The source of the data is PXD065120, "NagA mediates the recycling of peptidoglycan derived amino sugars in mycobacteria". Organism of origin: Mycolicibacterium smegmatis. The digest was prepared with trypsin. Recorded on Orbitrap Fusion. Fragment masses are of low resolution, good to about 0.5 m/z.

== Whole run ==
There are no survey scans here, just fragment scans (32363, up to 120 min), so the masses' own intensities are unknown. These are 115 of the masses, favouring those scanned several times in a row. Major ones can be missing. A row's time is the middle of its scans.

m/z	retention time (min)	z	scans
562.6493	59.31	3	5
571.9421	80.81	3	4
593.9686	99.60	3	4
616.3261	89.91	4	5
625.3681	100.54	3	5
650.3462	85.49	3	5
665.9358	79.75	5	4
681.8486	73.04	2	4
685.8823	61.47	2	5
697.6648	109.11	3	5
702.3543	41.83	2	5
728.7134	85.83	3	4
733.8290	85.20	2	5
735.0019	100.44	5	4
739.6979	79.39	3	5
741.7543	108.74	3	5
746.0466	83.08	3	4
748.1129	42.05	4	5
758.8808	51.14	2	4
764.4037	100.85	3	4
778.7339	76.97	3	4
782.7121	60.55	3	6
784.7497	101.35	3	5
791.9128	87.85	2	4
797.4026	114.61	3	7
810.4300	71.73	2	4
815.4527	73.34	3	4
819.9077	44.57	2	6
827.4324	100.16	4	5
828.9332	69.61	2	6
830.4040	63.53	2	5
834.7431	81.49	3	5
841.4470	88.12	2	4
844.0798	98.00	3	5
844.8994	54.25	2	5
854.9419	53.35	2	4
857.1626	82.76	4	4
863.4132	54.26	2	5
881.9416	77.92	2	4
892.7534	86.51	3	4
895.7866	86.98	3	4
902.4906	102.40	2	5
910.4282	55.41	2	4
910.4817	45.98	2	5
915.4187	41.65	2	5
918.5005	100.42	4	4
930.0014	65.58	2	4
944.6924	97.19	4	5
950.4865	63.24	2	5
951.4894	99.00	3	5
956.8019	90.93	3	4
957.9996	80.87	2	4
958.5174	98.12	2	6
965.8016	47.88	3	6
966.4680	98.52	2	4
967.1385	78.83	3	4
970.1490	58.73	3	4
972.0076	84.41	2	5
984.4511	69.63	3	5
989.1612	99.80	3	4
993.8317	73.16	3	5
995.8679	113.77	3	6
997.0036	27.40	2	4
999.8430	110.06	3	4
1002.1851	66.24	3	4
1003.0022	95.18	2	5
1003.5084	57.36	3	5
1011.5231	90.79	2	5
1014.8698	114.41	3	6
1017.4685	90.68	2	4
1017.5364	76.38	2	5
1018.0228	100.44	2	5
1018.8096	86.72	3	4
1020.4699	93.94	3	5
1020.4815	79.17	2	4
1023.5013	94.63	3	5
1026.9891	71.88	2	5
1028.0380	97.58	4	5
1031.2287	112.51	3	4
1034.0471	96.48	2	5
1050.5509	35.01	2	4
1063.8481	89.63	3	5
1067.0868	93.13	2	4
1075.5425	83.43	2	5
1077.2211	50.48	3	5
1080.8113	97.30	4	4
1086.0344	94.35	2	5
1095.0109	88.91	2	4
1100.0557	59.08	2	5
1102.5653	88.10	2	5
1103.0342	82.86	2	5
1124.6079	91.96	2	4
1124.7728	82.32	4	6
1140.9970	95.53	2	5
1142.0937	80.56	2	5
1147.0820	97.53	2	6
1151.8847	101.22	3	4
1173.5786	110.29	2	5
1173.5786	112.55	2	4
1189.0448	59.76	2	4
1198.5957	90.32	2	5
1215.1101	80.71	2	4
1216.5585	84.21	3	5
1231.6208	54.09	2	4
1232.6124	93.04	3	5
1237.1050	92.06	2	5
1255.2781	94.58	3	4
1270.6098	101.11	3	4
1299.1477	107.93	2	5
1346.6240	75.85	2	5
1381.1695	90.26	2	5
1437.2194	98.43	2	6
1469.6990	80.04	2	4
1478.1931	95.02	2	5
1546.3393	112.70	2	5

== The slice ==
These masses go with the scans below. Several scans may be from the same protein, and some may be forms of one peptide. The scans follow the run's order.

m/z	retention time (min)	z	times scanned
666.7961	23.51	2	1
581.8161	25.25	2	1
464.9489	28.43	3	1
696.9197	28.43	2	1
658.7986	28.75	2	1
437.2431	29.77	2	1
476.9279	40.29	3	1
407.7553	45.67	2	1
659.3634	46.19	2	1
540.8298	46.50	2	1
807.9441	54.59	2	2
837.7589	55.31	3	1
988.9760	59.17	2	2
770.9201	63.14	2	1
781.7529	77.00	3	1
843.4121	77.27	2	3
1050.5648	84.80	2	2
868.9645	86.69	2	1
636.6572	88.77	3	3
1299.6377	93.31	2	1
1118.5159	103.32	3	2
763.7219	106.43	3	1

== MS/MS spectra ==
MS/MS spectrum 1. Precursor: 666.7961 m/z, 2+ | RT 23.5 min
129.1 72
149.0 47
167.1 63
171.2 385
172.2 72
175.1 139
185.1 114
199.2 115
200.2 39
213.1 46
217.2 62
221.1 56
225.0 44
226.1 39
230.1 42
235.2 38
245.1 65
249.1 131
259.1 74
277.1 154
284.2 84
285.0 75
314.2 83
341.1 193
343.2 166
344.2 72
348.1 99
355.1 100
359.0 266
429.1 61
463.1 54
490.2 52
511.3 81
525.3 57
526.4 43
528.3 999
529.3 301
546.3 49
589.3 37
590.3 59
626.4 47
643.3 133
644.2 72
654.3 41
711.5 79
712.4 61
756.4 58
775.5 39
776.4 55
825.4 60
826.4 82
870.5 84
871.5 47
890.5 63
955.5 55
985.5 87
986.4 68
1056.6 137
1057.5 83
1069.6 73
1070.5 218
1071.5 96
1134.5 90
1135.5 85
Potential peptides:
#1 M(ox)EADNIDPQQR [firm, 99%]
From: Polyketide synthase PKS13 (pks13, I7FMV0)
Annotation: 528.3 y4; 529.3 y4 13C; 277.1 b2; 175.1 y1; 1056.6 y9; 643.3 y5; 249.1 a2; 348.1 b3; 985.5 y8; 870.5 y7; 1057.5 y9 13C; 511.3 y4-NH3; 259.1 b2-H2O; 644.2 y5 13C; 986.4 y8 13C; 756.4 y6; 463.1 b4; 871.5 y7 13C; 626.4 y5-NH3

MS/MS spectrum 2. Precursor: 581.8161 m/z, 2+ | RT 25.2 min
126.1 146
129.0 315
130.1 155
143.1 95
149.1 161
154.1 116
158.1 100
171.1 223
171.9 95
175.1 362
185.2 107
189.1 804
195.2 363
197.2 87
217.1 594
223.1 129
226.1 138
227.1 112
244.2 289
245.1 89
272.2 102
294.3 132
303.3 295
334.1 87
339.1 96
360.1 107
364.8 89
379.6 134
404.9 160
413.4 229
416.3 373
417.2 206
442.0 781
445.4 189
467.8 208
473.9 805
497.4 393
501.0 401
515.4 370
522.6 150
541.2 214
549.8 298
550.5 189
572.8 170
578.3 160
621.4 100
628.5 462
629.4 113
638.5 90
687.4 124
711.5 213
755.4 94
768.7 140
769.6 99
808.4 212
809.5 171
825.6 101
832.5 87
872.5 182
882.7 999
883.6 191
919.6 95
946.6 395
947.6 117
Potential peptides:
#1 SEGGGM(ox)LVLKR [firm, 99%]
From: Polyketide synthase PKS13 (pks13, I7FMV0)
Annotation: 473.9 y9++; 189.1 a2; 217.1 b2; 628.5 y5; 946.6 y9; 497.4 y4-H2O; 416.3 y3; 515.4 y4; 175.1 y1; 303.3 y2; 445.4 y8++; 572.8 precursor-H2O++; 947.6 y9 13C; 629.4 y5 13C; 832.5 y7

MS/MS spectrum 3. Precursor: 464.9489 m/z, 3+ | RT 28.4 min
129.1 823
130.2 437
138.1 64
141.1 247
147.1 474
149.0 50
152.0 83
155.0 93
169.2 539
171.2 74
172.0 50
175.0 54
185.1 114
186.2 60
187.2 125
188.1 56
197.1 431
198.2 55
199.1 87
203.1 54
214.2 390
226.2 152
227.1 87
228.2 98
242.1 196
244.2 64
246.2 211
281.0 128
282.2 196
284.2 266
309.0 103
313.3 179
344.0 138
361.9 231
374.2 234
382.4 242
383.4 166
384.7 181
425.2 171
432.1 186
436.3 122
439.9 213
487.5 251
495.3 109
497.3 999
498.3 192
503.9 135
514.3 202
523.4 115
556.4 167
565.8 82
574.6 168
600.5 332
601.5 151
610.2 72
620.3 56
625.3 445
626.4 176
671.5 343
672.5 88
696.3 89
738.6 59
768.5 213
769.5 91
Potential peptides:
#1 GRPADKPALLGAVK [firm, 99%]
From: Polyketide synthase PKS13 (pks13, I7FMV0)
Annotation: 497.3 b5; 129.1 y1-H2O; 147.1 y1; 625.3 b6; 197.1 b2-NH3; 214.2 b2; 671.5 y7; 600.5 y6; 382.4 b4; 374.2 y4; 361.9 b7++ or y11+++; 768.5 y8; 246.2 y2; 498.3 b5 13C; 313.3 b6++; 626.4 b6 13C; 574.6 b12++; 601.5 y6 13C; 228.2 y2-H2O; 769.5 y8 13C; 672.5 y7 13C; 244.2 y5++

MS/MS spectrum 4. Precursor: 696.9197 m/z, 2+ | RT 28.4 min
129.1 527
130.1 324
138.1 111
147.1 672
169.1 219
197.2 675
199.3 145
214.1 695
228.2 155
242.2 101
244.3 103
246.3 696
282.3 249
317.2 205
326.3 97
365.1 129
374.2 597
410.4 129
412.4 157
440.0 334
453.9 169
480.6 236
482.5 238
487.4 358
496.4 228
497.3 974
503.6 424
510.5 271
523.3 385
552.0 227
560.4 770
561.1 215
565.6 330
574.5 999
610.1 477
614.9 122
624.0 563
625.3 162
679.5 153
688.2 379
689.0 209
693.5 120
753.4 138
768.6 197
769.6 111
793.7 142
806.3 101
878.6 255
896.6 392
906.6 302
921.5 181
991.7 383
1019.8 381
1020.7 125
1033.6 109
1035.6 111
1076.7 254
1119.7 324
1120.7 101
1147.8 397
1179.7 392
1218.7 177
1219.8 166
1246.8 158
Same neutral mass as scan 3, in a different charge state and at about the same time. The peaks in common include that scan's b2, b5, b6, b12++, y1, y2, y4 and y8.
Potential peptides:
#1 GRPADKPALLGAVK [firm, 99%]
From: Polyketide synthase PKS13 (pks13, I7FMV0)
Annotation: 574.5 b12++; 497.3 b5; 246.3 y2; 214.1 b2; 197.2 b2-NH3; 147.1 y1; 374.2 y4; 624.0 b13++; 129.1 y1-H2O; 1147.8 b12; 896.6 y9; 1179.7 y12; 1019.8 b10; 688.2 precursor-H2O++; 487.4 y5; 906.6 b9; 510.5 b10++; 878.6 a9 or y9-H2O; 1076.7 b11; 317.2 y3; 768.6 y8; 1218.7 a13; 453.9 b9++; 625.3 b6; 1246.8 b13; 228.2 y2-H2O; 1020.7 b10 13C; 769.6 y8 13C

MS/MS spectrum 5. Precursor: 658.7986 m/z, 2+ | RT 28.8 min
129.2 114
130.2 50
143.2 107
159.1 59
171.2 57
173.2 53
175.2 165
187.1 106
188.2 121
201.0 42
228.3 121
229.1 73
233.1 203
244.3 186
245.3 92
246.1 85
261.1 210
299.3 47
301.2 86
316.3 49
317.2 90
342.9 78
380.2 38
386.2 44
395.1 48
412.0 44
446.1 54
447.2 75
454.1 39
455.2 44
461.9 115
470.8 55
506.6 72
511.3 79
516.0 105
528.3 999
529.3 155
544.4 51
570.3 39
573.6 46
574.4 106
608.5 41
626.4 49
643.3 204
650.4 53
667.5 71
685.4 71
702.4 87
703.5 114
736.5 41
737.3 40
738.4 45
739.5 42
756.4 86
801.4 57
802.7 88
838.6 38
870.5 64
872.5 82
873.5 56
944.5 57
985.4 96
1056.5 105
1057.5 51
Against scan 1, this peptide measures about 16.00 Da lighter. Recurring here: scan 1's y1, y4, y5, y6, y7, y8 and y9. Shifted by that mass: scan 1's b2 to 261.1, b4 to 447.2.
Potential peptides:
#1 MEADNIDPQQR [firm, 99%]
From: Polyketide synthase PKS13 (pks13, I7FMV0)
Annotation: 528.3 y4; 261.1 b2; 643.3 y5; 233.1 a2; 175.2 y1; 529.3 y4 13C; 1056.5 y9; 985.4 y8; 756.4 y6; 511.3 y4-NH3; 447.2 b4; 870.5 y7; 1057.5 y9 13C; 626.4 y5-NH3; 738.4 y6-H2O

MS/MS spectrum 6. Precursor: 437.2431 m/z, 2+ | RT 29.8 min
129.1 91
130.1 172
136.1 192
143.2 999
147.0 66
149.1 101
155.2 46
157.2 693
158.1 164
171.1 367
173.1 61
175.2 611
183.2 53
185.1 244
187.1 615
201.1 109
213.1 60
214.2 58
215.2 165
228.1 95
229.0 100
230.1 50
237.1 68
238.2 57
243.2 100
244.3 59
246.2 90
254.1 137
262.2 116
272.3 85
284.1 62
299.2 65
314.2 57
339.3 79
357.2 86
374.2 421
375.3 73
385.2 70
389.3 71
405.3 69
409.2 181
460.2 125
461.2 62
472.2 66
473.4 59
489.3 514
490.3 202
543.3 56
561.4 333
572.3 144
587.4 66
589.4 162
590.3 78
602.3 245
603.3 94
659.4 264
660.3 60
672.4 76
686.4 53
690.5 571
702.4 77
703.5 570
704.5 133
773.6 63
Potential peptides:
#1 GITLDQAR [firm, 99%]
From: Phosphate acetyltransferase (pta, I7FWZ7)
Annotation: 143.2 a2; 157.2 y1-H2O; 175.2 y1; 703.5 y6; 489.3 y4; 374.2 y3; 171.1 b2; 602.3 y5; 490.3 y4 13C; 704.5 y6 13C; 603.3 y5 13C; 246.2 y2; 357.2 y3-NH3; 272.3 b3; 375.3 y3 13C; 385.2 b4; 686.4 y6-NH3

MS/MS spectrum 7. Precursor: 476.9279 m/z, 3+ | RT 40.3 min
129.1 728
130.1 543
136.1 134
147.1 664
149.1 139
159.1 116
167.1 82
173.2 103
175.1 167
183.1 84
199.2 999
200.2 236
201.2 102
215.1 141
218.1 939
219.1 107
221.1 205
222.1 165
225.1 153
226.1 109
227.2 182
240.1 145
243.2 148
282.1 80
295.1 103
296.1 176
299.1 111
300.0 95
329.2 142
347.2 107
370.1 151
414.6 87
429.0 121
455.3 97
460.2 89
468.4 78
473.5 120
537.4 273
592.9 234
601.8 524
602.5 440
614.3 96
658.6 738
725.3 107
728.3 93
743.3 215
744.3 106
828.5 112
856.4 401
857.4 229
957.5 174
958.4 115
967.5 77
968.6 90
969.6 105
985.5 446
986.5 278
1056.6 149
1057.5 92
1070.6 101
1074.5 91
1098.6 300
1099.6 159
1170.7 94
Potential peptides:
#1 LLEQAREELEAK [firm, 99%]
From: Polyketide synthase PKS13 (pks13, I7FMV0)
Annotation: 199.2 a2; 218.1 y2; 658.6 y11++; 129.1 y1-H2O; 147.1 y1; 601.8 y10++; 537.4 y9++ or b5-H2O; 227.2 b2; 329.2 y3-H2O; 473.5 y8++; 347.2 y3; 969.6 b8; 460.2 y4

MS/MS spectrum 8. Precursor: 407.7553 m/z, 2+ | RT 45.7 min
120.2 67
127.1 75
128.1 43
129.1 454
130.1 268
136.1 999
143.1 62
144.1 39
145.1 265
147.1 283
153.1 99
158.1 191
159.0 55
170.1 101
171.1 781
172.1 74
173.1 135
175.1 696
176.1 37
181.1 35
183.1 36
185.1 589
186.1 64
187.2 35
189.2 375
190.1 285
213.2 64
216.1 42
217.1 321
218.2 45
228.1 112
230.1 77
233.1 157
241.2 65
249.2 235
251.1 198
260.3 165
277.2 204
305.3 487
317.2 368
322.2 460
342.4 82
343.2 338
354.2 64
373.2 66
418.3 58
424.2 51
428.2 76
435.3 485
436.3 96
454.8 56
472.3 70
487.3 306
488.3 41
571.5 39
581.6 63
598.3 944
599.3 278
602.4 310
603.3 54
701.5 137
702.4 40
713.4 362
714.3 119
Potential peptides:
#1 LVDGLGLK [good, 90%]
From: Phosphate acetyltransferase (pta, I7FWZ7)
Annotation: 185.1 a2; 129.1 y1-H2O; 317.2 y3; 602.4 y6; 487.3 y5; 147.1 y1; 260.3 y2; 701.5 y7; 342.4 y7-H2O++; 213.2 b2; 603.3 y6 13C; 488.3 y5 13C; 702.4 y7 13C

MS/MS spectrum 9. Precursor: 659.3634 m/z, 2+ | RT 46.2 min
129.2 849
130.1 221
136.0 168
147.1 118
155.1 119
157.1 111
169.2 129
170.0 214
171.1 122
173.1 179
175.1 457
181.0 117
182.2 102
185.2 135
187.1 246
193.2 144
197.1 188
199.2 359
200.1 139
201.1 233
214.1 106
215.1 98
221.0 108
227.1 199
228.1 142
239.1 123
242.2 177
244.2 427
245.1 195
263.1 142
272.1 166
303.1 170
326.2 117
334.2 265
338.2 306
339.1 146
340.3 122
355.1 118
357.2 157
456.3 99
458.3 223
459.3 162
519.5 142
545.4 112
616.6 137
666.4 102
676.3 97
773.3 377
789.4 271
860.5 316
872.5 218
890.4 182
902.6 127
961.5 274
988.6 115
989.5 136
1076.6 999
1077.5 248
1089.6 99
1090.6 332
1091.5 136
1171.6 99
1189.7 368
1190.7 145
Potential peptides:
#1 KIDTALQIMER [firm, 99%]
From: Phosphate acetyltransferase (pta, I7FWZ7)
Annotation: 1076.6 y9; 175.1 y1; 1189.7 y10; 860.5 y7; 961.5 y8; 789.4 y6; 1077.5 y9 13C; 458.3 b4; 242.2 b2; 357.2 b3; 1190.7 y10 13C; 157.1 y1-H2O; 1171.6 y10-H2O; 676.3 y5

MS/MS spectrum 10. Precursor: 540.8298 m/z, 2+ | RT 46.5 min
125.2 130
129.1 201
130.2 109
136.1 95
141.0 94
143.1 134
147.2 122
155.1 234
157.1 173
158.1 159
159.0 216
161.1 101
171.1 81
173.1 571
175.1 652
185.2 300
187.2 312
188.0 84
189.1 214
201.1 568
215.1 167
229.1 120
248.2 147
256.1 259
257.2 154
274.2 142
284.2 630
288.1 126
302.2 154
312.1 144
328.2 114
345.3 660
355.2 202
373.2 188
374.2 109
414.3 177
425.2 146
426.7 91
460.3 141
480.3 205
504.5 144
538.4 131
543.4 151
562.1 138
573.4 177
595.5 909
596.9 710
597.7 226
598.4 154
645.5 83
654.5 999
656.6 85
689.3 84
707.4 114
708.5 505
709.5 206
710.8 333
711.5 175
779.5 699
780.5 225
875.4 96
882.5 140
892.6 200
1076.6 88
Potential peptides:
#1 STIALGILHR [firm, 99%]
From: Phosphate acetyltransferase (pta, I7FWZ7)
Annotation: 595.5 y5; 779.5 y7; 175.1 y1; 284.2 b3-H2O; 708.5 y6; 780.5 y7 13C; 189.1 b2; 709.5 y6 13C; 892.6 y8; 373.2 b4; 157.1 y1-H2O; 302.2 b3; 543.4 b6; 425.2 y3; 312.1 y2; 274.2 a3; 538.4 y4; 161.1 a2; 171.1 b2-H2O

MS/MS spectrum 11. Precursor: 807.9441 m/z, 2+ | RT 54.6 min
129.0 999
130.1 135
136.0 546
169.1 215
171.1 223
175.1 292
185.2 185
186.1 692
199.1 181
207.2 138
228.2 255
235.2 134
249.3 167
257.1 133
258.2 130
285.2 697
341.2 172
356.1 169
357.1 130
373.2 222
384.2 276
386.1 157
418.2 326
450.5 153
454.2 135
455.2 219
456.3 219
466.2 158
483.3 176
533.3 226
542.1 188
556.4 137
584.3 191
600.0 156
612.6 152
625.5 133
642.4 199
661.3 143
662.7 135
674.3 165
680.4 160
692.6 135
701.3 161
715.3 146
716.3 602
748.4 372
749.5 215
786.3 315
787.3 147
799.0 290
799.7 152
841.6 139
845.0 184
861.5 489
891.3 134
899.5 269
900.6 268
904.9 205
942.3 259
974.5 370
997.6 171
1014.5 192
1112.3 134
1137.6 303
Potential peptides:
#1 TRDVEDIAIVGVATR [firm, 99%]
From: Polyketide synthase PKS13 (pks13, I7FMV0)
Annotation: 716.3 b6; 748.4 y14-H2O++; 175.1 y1; 799.0 precursor-H2O++; 899.5 y9; 373.2 b3; 455.2 b4-NH3; 1014.5 y10; 584.3 b5-NH3; 997.6 y10-NH3; 356.1 b3-NH3; 450.5 y9++; 715.3 y7; 454.2 b4-H2O

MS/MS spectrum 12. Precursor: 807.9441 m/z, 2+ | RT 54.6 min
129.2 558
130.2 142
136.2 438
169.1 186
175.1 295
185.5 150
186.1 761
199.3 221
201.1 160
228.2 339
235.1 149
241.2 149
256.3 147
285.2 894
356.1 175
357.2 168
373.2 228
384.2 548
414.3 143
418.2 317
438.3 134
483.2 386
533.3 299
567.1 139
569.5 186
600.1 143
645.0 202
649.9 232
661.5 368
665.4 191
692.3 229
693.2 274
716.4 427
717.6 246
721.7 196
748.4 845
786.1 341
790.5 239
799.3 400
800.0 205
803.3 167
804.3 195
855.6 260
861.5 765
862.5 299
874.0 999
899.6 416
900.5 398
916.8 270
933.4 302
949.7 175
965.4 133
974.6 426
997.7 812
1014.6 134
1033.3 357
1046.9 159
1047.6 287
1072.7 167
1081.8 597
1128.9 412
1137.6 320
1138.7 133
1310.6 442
Same precursor as scan 11 and at about the same time. Shared peaks include scan 11's b3, b6, y1, y9 and y10.
Potential peptides:
#1 TRDVEDIAIVGVATR [good, 90%]
From: Polyketide synthase PKS13 (pks13, I7FMV0)
Annotation: 716.4 b6; 899.6 y9; 799.3 precursor-H2O++; 175.1 y1; 717.6 b6 13C; 373.2 b3; 356.1 b3-NH3; 241.2 b2-NH3; 1014.6 y10

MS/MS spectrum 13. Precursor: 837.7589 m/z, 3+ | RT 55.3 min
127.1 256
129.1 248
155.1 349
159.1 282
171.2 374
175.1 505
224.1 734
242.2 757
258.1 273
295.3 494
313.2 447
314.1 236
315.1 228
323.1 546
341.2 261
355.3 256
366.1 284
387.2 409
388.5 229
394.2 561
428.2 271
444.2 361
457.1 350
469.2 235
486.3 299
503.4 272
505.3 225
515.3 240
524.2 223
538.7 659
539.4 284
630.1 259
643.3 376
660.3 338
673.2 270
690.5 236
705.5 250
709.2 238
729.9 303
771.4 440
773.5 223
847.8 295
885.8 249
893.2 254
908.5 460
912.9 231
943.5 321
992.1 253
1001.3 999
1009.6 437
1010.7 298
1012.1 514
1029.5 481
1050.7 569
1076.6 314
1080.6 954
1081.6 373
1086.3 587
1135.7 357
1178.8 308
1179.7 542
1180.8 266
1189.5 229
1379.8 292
Potential peptides:
#1 GPSVAVDTAC(cam)SSSLVATHQGVQALR [firm, 99%]
From: Polyketide synthase PKS13 (pks13, I7FMV0)
Annotation: 1001.3 y19++; 1080.6 y10; 242.2 b3; 224.1 b3-H2O; 1086.3 y21++; 1050.7 y20++; 394.2 b5-H2O; 1179.7 y11; 175.1 y1; 908.5 y8; 771.4 y7; 1009.6 y9; 643.3 y6; 1081.6 y10 13C; 1135.7 y22++; 155.1 b2; 943.5 y18++; 1010.7 y9 13C; 1379.8 y13; 1180.8 y11 13C; 341.2 b4; 127.1 a2; 893.2 y17++; 992.1 y19-H2O++; 690.5 y13++; 469.2 y4-H2O; 505.3 y9++

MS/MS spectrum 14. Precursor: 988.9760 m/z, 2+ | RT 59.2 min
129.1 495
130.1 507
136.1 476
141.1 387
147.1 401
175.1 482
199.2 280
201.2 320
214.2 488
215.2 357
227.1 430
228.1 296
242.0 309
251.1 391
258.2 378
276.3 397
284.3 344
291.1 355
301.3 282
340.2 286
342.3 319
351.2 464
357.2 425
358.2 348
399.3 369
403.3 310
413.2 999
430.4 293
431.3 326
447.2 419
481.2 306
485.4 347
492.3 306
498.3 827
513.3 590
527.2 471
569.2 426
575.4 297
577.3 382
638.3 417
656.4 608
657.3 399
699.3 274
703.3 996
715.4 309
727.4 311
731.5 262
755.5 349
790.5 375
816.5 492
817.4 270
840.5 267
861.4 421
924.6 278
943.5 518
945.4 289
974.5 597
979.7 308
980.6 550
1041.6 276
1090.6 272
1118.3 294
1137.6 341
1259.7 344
Potential peptides:
#1 PEGEAATAIYIASPEGDTGK [firm, 99%]
From: Phosphate acetyltransferase (pta, I7FWZ7)
Annotation: 413.2 b4; 703.3 y7; 656.4 b7; 974.5 y10; 129.1 y1-H2O; 136.1 immonium Y; 227.1 b2; 861.4 y9; 638.3 b7-H2O; 147.1 y1; 790.5 y8; 1137.6 y11; 727.4 b8; 979.7 precursor-H2O++; 199.2 a2; 699.3 a8; 840.5 b9

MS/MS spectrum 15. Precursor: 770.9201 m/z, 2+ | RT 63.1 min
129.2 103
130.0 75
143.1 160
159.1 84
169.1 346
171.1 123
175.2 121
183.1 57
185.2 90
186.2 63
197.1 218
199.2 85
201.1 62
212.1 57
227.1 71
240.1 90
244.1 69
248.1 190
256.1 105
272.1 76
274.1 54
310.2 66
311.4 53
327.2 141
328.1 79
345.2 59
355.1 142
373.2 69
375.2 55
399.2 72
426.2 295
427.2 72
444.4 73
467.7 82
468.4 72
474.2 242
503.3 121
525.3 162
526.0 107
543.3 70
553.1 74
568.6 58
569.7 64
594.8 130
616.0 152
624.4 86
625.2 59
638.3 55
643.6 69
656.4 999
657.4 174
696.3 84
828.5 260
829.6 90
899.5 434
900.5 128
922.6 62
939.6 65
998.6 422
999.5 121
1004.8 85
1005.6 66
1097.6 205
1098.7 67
Potential peptides:
#1 AVDGTVVAGDPALLSR [firm, 99%]
From: Phosphate acetyltransferase (pta, I7FWZ7)
Annotation: 656.4 y6; 899.5 y9; 998.6 y10; 426.2 b5-H2O; 828.5 y8; 1097.6 y11; 657.4 y6 13C; 525.3 b6-H2O; 143.1 a2; 900.5 y9 13C; 171.1 b2; 999.5 y10 13C; 175.2 y1; 829.6 y8 13C; 624.4 b7-H2O; 444.4 b5; 427.2 b5-H2O 13C; 543.3 b6; 1098.7 y11 13C; 375.2 y3

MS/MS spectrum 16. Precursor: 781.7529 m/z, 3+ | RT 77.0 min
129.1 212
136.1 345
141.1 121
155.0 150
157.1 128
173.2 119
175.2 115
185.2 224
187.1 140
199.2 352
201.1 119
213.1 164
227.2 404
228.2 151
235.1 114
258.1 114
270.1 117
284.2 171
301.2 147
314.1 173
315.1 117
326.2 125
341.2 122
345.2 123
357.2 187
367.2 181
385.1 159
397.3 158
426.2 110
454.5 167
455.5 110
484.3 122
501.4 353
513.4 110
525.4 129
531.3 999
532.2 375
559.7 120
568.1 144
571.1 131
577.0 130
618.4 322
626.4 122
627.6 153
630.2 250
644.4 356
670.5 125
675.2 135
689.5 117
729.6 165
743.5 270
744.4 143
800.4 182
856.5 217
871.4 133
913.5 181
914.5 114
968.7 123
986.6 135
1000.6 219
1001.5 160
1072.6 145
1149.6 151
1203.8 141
Potential peptides:
#1 DKTLLVEGPIQYDAAVEPSVAK [firm, 99%]
From: Phosphate acetyltransferase (pta, I7FWZ7)
Annotation: 227.2 b2-NH3; 501.4 y5; 136.1 immonium Y; 630.2 y6; 856.5 b8; 129.1 y1-H2O; 800.4 y8; 729.6 y7; 1149.6 y11; 986.6 y10; 871.4 y9; 670.5 b6 or b12-H2O++; 345.2 b3; 484.3 y5-NH3; 201.1 y2-NH3; 173.2 b3++

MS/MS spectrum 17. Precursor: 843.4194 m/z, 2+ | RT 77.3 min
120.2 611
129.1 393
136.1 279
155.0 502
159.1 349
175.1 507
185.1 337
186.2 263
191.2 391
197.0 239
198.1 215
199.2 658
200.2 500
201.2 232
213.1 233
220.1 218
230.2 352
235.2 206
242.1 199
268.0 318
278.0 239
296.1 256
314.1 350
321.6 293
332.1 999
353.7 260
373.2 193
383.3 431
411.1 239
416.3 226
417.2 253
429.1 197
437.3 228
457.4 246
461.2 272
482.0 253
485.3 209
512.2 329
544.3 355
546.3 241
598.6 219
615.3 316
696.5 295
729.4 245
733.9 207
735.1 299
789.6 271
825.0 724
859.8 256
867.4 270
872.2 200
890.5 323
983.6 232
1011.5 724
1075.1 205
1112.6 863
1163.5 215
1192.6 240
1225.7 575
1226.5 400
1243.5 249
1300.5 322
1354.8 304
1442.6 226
Potential peptides:
#1 M(ox)ALELTWEALEHAR [firm, 99%]
From: Polyketide synthase PKS13 (pks13, I7FMV0)
Annotation: 332.1 b3; 1112.6 y9; 1011.5 y8; 120.2 a1; 1225.7 y10; 175.1 y1; 383.3 y3; 1226.5 y10 13C; 191.2 a2; 314.1 b3-H2O; 159.1 immonium W; 512.2 y4; 1354.8 y11; 696.5 y6; 461.2 b4; 546.3 a5

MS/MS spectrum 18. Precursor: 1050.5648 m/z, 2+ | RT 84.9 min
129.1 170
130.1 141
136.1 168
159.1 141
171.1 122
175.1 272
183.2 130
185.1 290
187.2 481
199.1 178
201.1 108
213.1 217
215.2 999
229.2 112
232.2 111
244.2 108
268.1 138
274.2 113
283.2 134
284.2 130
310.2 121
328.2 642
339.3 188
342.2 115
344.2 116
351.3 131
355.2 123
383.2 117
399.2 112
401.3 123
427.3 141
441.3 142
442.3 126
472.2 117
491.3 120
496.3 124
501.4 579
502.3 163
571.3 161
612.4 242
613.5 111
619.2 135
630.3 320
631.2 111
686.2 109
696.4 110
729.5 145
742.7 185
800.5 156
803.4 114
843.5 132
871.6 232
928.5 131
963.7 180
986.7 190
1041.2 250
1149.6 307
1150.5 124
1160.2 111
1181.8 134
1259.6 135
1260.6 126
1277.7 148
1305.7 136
Compared with scan 16, this peptide measures about 243.12 Da lighter. Shared peaks include that scan's y5, y6, y7, y8, y9, y10 and y11.
Potential peptides:
#1 TLLVEGPIQYDAAVEPSVAK [firm, 99%]
From: Phosphate acetyltransferase (pta, I7FWZ7)
Annotation: 215.2 b2; 328.2 b3; 501.4 y5; 187.2 a2; 630.3 y6; 1149.6 y11; 612.4 y6-H2O; 871.6 y9; 986.7 y10; 129.1 y1-H2O; 136.1 immonium Y; 502.3 y5 13C; 800.5 y8; 1277.7 y12; 729.5 y7; 427.3 b4; 1150.5 y11 13C; 310.2 b3-H2O; 399.2 a4; 631.2 y6 13C

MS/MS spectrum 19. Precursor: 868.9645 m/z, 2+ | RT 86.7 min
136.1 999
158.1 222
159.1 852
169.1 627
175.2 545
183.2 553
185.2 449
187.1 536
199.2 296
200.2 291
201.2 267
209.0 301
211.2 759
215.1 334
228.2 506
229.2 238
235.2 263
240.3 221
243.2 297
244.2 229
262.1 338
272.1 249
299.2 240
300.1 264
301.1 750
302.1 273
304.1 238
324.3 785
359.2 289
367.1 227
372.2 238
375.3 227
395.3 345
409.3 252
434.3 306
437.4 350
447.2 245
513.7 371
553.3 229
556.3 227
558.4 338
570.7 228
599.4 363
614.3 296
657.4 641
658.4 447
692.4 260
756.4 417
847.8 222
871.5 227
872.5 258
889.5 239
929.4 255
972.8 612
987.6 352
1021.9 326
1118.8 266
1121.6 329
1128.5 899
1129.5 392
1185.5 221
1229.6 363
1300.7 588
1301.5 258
Potential peptides:
#1 LPIIATPYGTFETASR [firm, 99%]
From: Phosphate acetyltransferase (pta, I7FWZ7)
Annotation: 136.1 immonium Y; 1128.5 y10; 324.3 b3; 211.2 b2; 1300.7 y12; 183.2 a2; 175.2 y1; 1129.5 y10 13C; 1229.6 y11; 437.4 b4; 262.1 y2; 434.3 y4; 692.4 y6-H2O; 1301.5 y12 13C; 409.3 a4; 158.1 y1-NH3

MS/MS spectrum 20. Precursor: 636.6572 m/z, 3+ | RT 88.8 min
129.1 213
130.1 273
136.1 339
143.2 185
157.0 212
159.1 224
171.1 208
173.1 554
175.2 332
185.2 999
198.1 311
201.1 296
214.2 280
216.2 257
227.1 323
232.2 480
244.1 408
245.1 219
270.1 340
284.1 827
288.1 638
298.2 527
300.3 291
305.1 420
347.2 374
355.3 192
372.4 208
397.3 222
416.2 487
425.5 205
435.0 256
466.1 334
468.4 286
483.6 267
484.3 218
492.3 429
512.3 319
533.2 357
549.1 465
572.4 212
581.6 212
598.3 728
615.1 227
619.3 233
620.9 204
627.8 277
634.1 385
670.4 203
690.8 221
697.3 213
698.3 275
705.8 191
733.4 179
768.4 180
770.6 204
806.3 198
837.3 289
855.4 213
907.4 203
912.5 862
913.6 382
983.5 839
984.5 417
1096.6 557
Potential peptides:
#1 DGDQILAVIAGSAVNHDGR [firm, 99%]
From: Polyketide synthase PKS13 (pks13, I7FMV0)
Annotation: 912.5 y9; 983.5 y10; 598.3 y5; 288.1 b3; 1096.6 y11; 173.1 b2; 416.2 b4; 232.2 y2; 549.1 y11++; 492.3 y10++; 305.1 y9+++; 984.5 y10 13C; 634.1 y13++; 913.6 y9 13C; 347.2 y3; 270.1 b3-H2O; 175.2 y1; 512.3 b5-NH3; 837.3 y8-H2O; 214.2 y2-H2O; 690.8 y14++; 484.3 y4; 697.3 y6; 855.4 y8; 768.4 y7

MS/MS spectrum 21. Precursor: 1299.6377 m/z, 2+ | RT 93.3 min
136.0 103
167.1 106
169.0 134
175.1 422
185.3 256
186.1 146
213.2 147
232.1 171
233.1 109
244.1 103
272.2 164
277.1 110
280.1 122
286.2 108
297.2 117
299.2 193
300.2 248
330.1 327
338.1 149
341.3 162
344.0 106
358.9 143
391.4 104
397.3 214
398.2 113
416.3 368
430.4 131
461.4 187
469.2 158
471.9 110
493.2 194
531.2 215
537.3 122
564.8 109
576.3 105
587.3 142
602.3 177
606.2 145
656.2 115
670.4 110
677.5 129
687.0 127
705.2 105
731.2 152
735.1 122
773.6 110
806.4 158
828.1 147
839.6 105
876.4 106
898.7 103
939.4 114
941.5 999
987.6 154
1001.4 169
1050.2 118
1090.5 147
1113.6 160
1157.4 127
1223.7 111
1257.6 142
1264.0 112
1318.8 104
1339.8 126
Potential peptides:
#1 DVDYIEAHGTGTILGDPIEADALGR [firm, 99%]
From: Polyketide synthase PKS13 (pks13, I7FMV0)
Annotation: 941.5 y9; 175.1 y1; 416.3 y4; 330.1 b3; 531.2 y5; 493.2 b4; 602.3 y6; 232.1 y2; 1113.6 y11; 806.4 b7; 606.2 b5; 1339.8 y13; 670.4 y13++; 136.0 immonium Y

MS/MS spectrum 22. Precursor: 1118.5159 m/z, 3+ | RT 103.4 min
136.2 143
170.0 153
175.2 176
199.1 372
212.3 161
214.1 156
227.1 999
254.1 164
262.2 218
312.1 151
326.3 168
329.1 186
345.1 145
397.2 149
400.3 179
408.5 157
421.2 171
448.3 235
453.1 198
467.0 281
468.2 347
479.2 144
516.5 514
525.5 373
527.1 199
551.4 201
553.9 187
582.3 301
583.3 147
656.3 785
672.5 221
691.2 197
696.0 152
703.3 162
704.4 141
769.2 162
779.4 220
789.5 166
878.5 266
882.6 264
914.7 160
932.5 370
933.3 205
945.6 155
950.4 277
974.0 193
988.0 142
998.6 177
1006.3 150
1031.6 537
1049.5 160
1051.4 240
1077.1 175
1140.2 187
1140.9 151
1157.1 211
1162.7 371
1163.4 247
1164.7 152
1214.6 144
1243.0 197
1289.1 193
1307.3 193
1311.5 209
Potential peptides:
#1 HPTIESLATVIIEGEPEPEPYDEDEDWSR [good, 90%]
From: Polyketide synthase PKS13 (pks13, I7FMV0)
Annotation: 656.3 y10++; 1031.6 b10-H2O; 525.5 b10++; 1162.7 b11; 932.5 b9-H2O; 582.3 b11++; 950.4 b9; 882.6 y14++; 1051.4 y8; 448.3 y3; 262.2 y2; 1311.5 y10; 175.2 y1; 1049.5 b10; 1214.6 y9

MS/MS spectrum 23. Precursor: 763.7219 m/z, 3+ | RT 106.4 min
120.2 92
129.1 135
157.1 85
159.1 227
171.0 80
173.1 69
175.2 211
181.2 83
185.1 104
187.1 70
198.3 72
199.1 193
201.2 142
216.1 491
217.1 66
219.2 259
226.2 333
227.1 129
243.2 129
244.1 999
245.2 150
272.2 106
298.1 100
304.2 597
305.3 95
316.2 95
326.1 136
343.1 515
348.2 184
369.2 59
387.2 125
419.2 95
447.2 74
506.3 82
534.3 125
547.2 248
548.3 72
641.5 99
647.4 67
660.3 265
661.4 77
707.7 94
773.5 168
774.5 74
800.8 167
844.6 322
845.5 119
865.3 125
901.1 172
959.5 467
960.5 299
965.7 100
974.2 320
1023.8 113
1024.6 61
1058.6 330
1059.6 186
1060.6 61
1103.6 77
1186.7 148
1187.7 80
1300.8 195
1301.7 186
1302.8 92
Potential peptides:
#1 NEVFAEWINKVDALIQDER [firm, 99%]
From: Polyketide synthase PKS13 (pks13, I7FMV0)
Annotation: 244.1 b2; 304.2 y2; 343.1 b3; 216.1 a2; 959.5 y8; 226.2 b2-H2O; 1058.6 y9; 844.6 y7; 974.2 y16++; 960.5 y8 13C; 660.3 y5; 547.2 y4; 159.1 immonium W; 175.2 y1; 1300.8 y11; 1059.6 y9 13C; 1301.7 y11 13C; 773.5 y6; 800.8 y13++; 1186.7 y10; 326.1 b3-NH3; 387.2 y6++; 534.3 y13+++; 865.3 y14++; 845.5 y7 13C; 1023.8 y17++; 419.2 y3; 707.7 y12++; 120.2 immonium F; 157.1 y1-H2O; 1187.7 y10 13C; 661.4 y5 13C; 1103.6 b9; 774.5 y6 13C; 548.3 y4 13C

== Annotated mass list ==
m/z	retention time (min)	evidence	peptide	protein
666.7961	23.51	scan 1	M(ox)EADNIDPQQR	pks13
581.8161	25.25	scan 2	SEGGGM(ox)LVLKR	pks13
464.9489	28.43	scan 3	GRPADKPALLGAVK	pks13
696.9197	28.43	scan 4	GRPADKPALLGAVK	pks13
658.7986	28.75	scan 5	MEADNIDPQQR	pks13
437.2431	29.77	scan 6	GITLDQAR	pta
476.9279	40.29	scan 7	LLEQAREELEAK	pks13
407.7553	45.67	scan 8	LVDGLGLK	pta
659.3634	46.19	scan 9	KIDTALQIMER	pta
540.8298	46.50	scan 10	STIALGILHR	pta
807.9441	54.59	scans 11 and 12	TRDVEDIAIVGVATR	pks13
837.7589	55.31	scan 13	GPSVAVDTAC(cam)SSSLVATHQGVQALR	pks13
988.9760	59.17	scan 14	PEGEAATAIYIASPEGDTGK	pta
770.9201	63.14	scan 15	AVDGTVVAGDPALLSR	pta
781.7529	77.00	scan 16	DKTLLVEGPIQYDAAVEPSVAK	pta
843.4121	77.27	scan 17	M(ox)ALELTWEALEHAR	pks13
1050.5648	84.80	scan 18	TLLVEGPIQYDAAVEPSVAK	pta
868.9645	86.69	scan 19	LPIIATPYGTFETASR	pta
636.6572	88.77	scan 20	DGDQILAVIAGSAVNHDGR	pks13
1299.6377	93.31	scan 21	DVDYIEAHGTGTILGDPIEADALGR	pks13
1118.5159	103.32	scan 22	HPTIESLATVIIEGEPEPEPYDEDEDWSR	pks13
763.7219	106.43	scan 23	NEVFAEWINKVDALIQDER	pks13

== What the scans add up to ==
- Scans 1, 2, 3, 4, 5, 7, 11, 12, 13, 17, 20, 21, 22 and 23: 11 peptides of Polyketide synthase PKS13 (pks13, I7FMV0). These scans cover residues 89-132, 201-225, 283-307, 357-367, 374-392, 421-445, 450-463, 619-630 and 749-767 of its 1841 residues.
- Scans 6, 8, 9, 10, 14, 15, 16, 18 and 19: 9 peptides of Phosphate acetyltransferase (pta, I7FWZ7). These scans cover residues 2-31, 214-229, 297-320, 335-345, 458-465 and 594-615 of its 692 residues.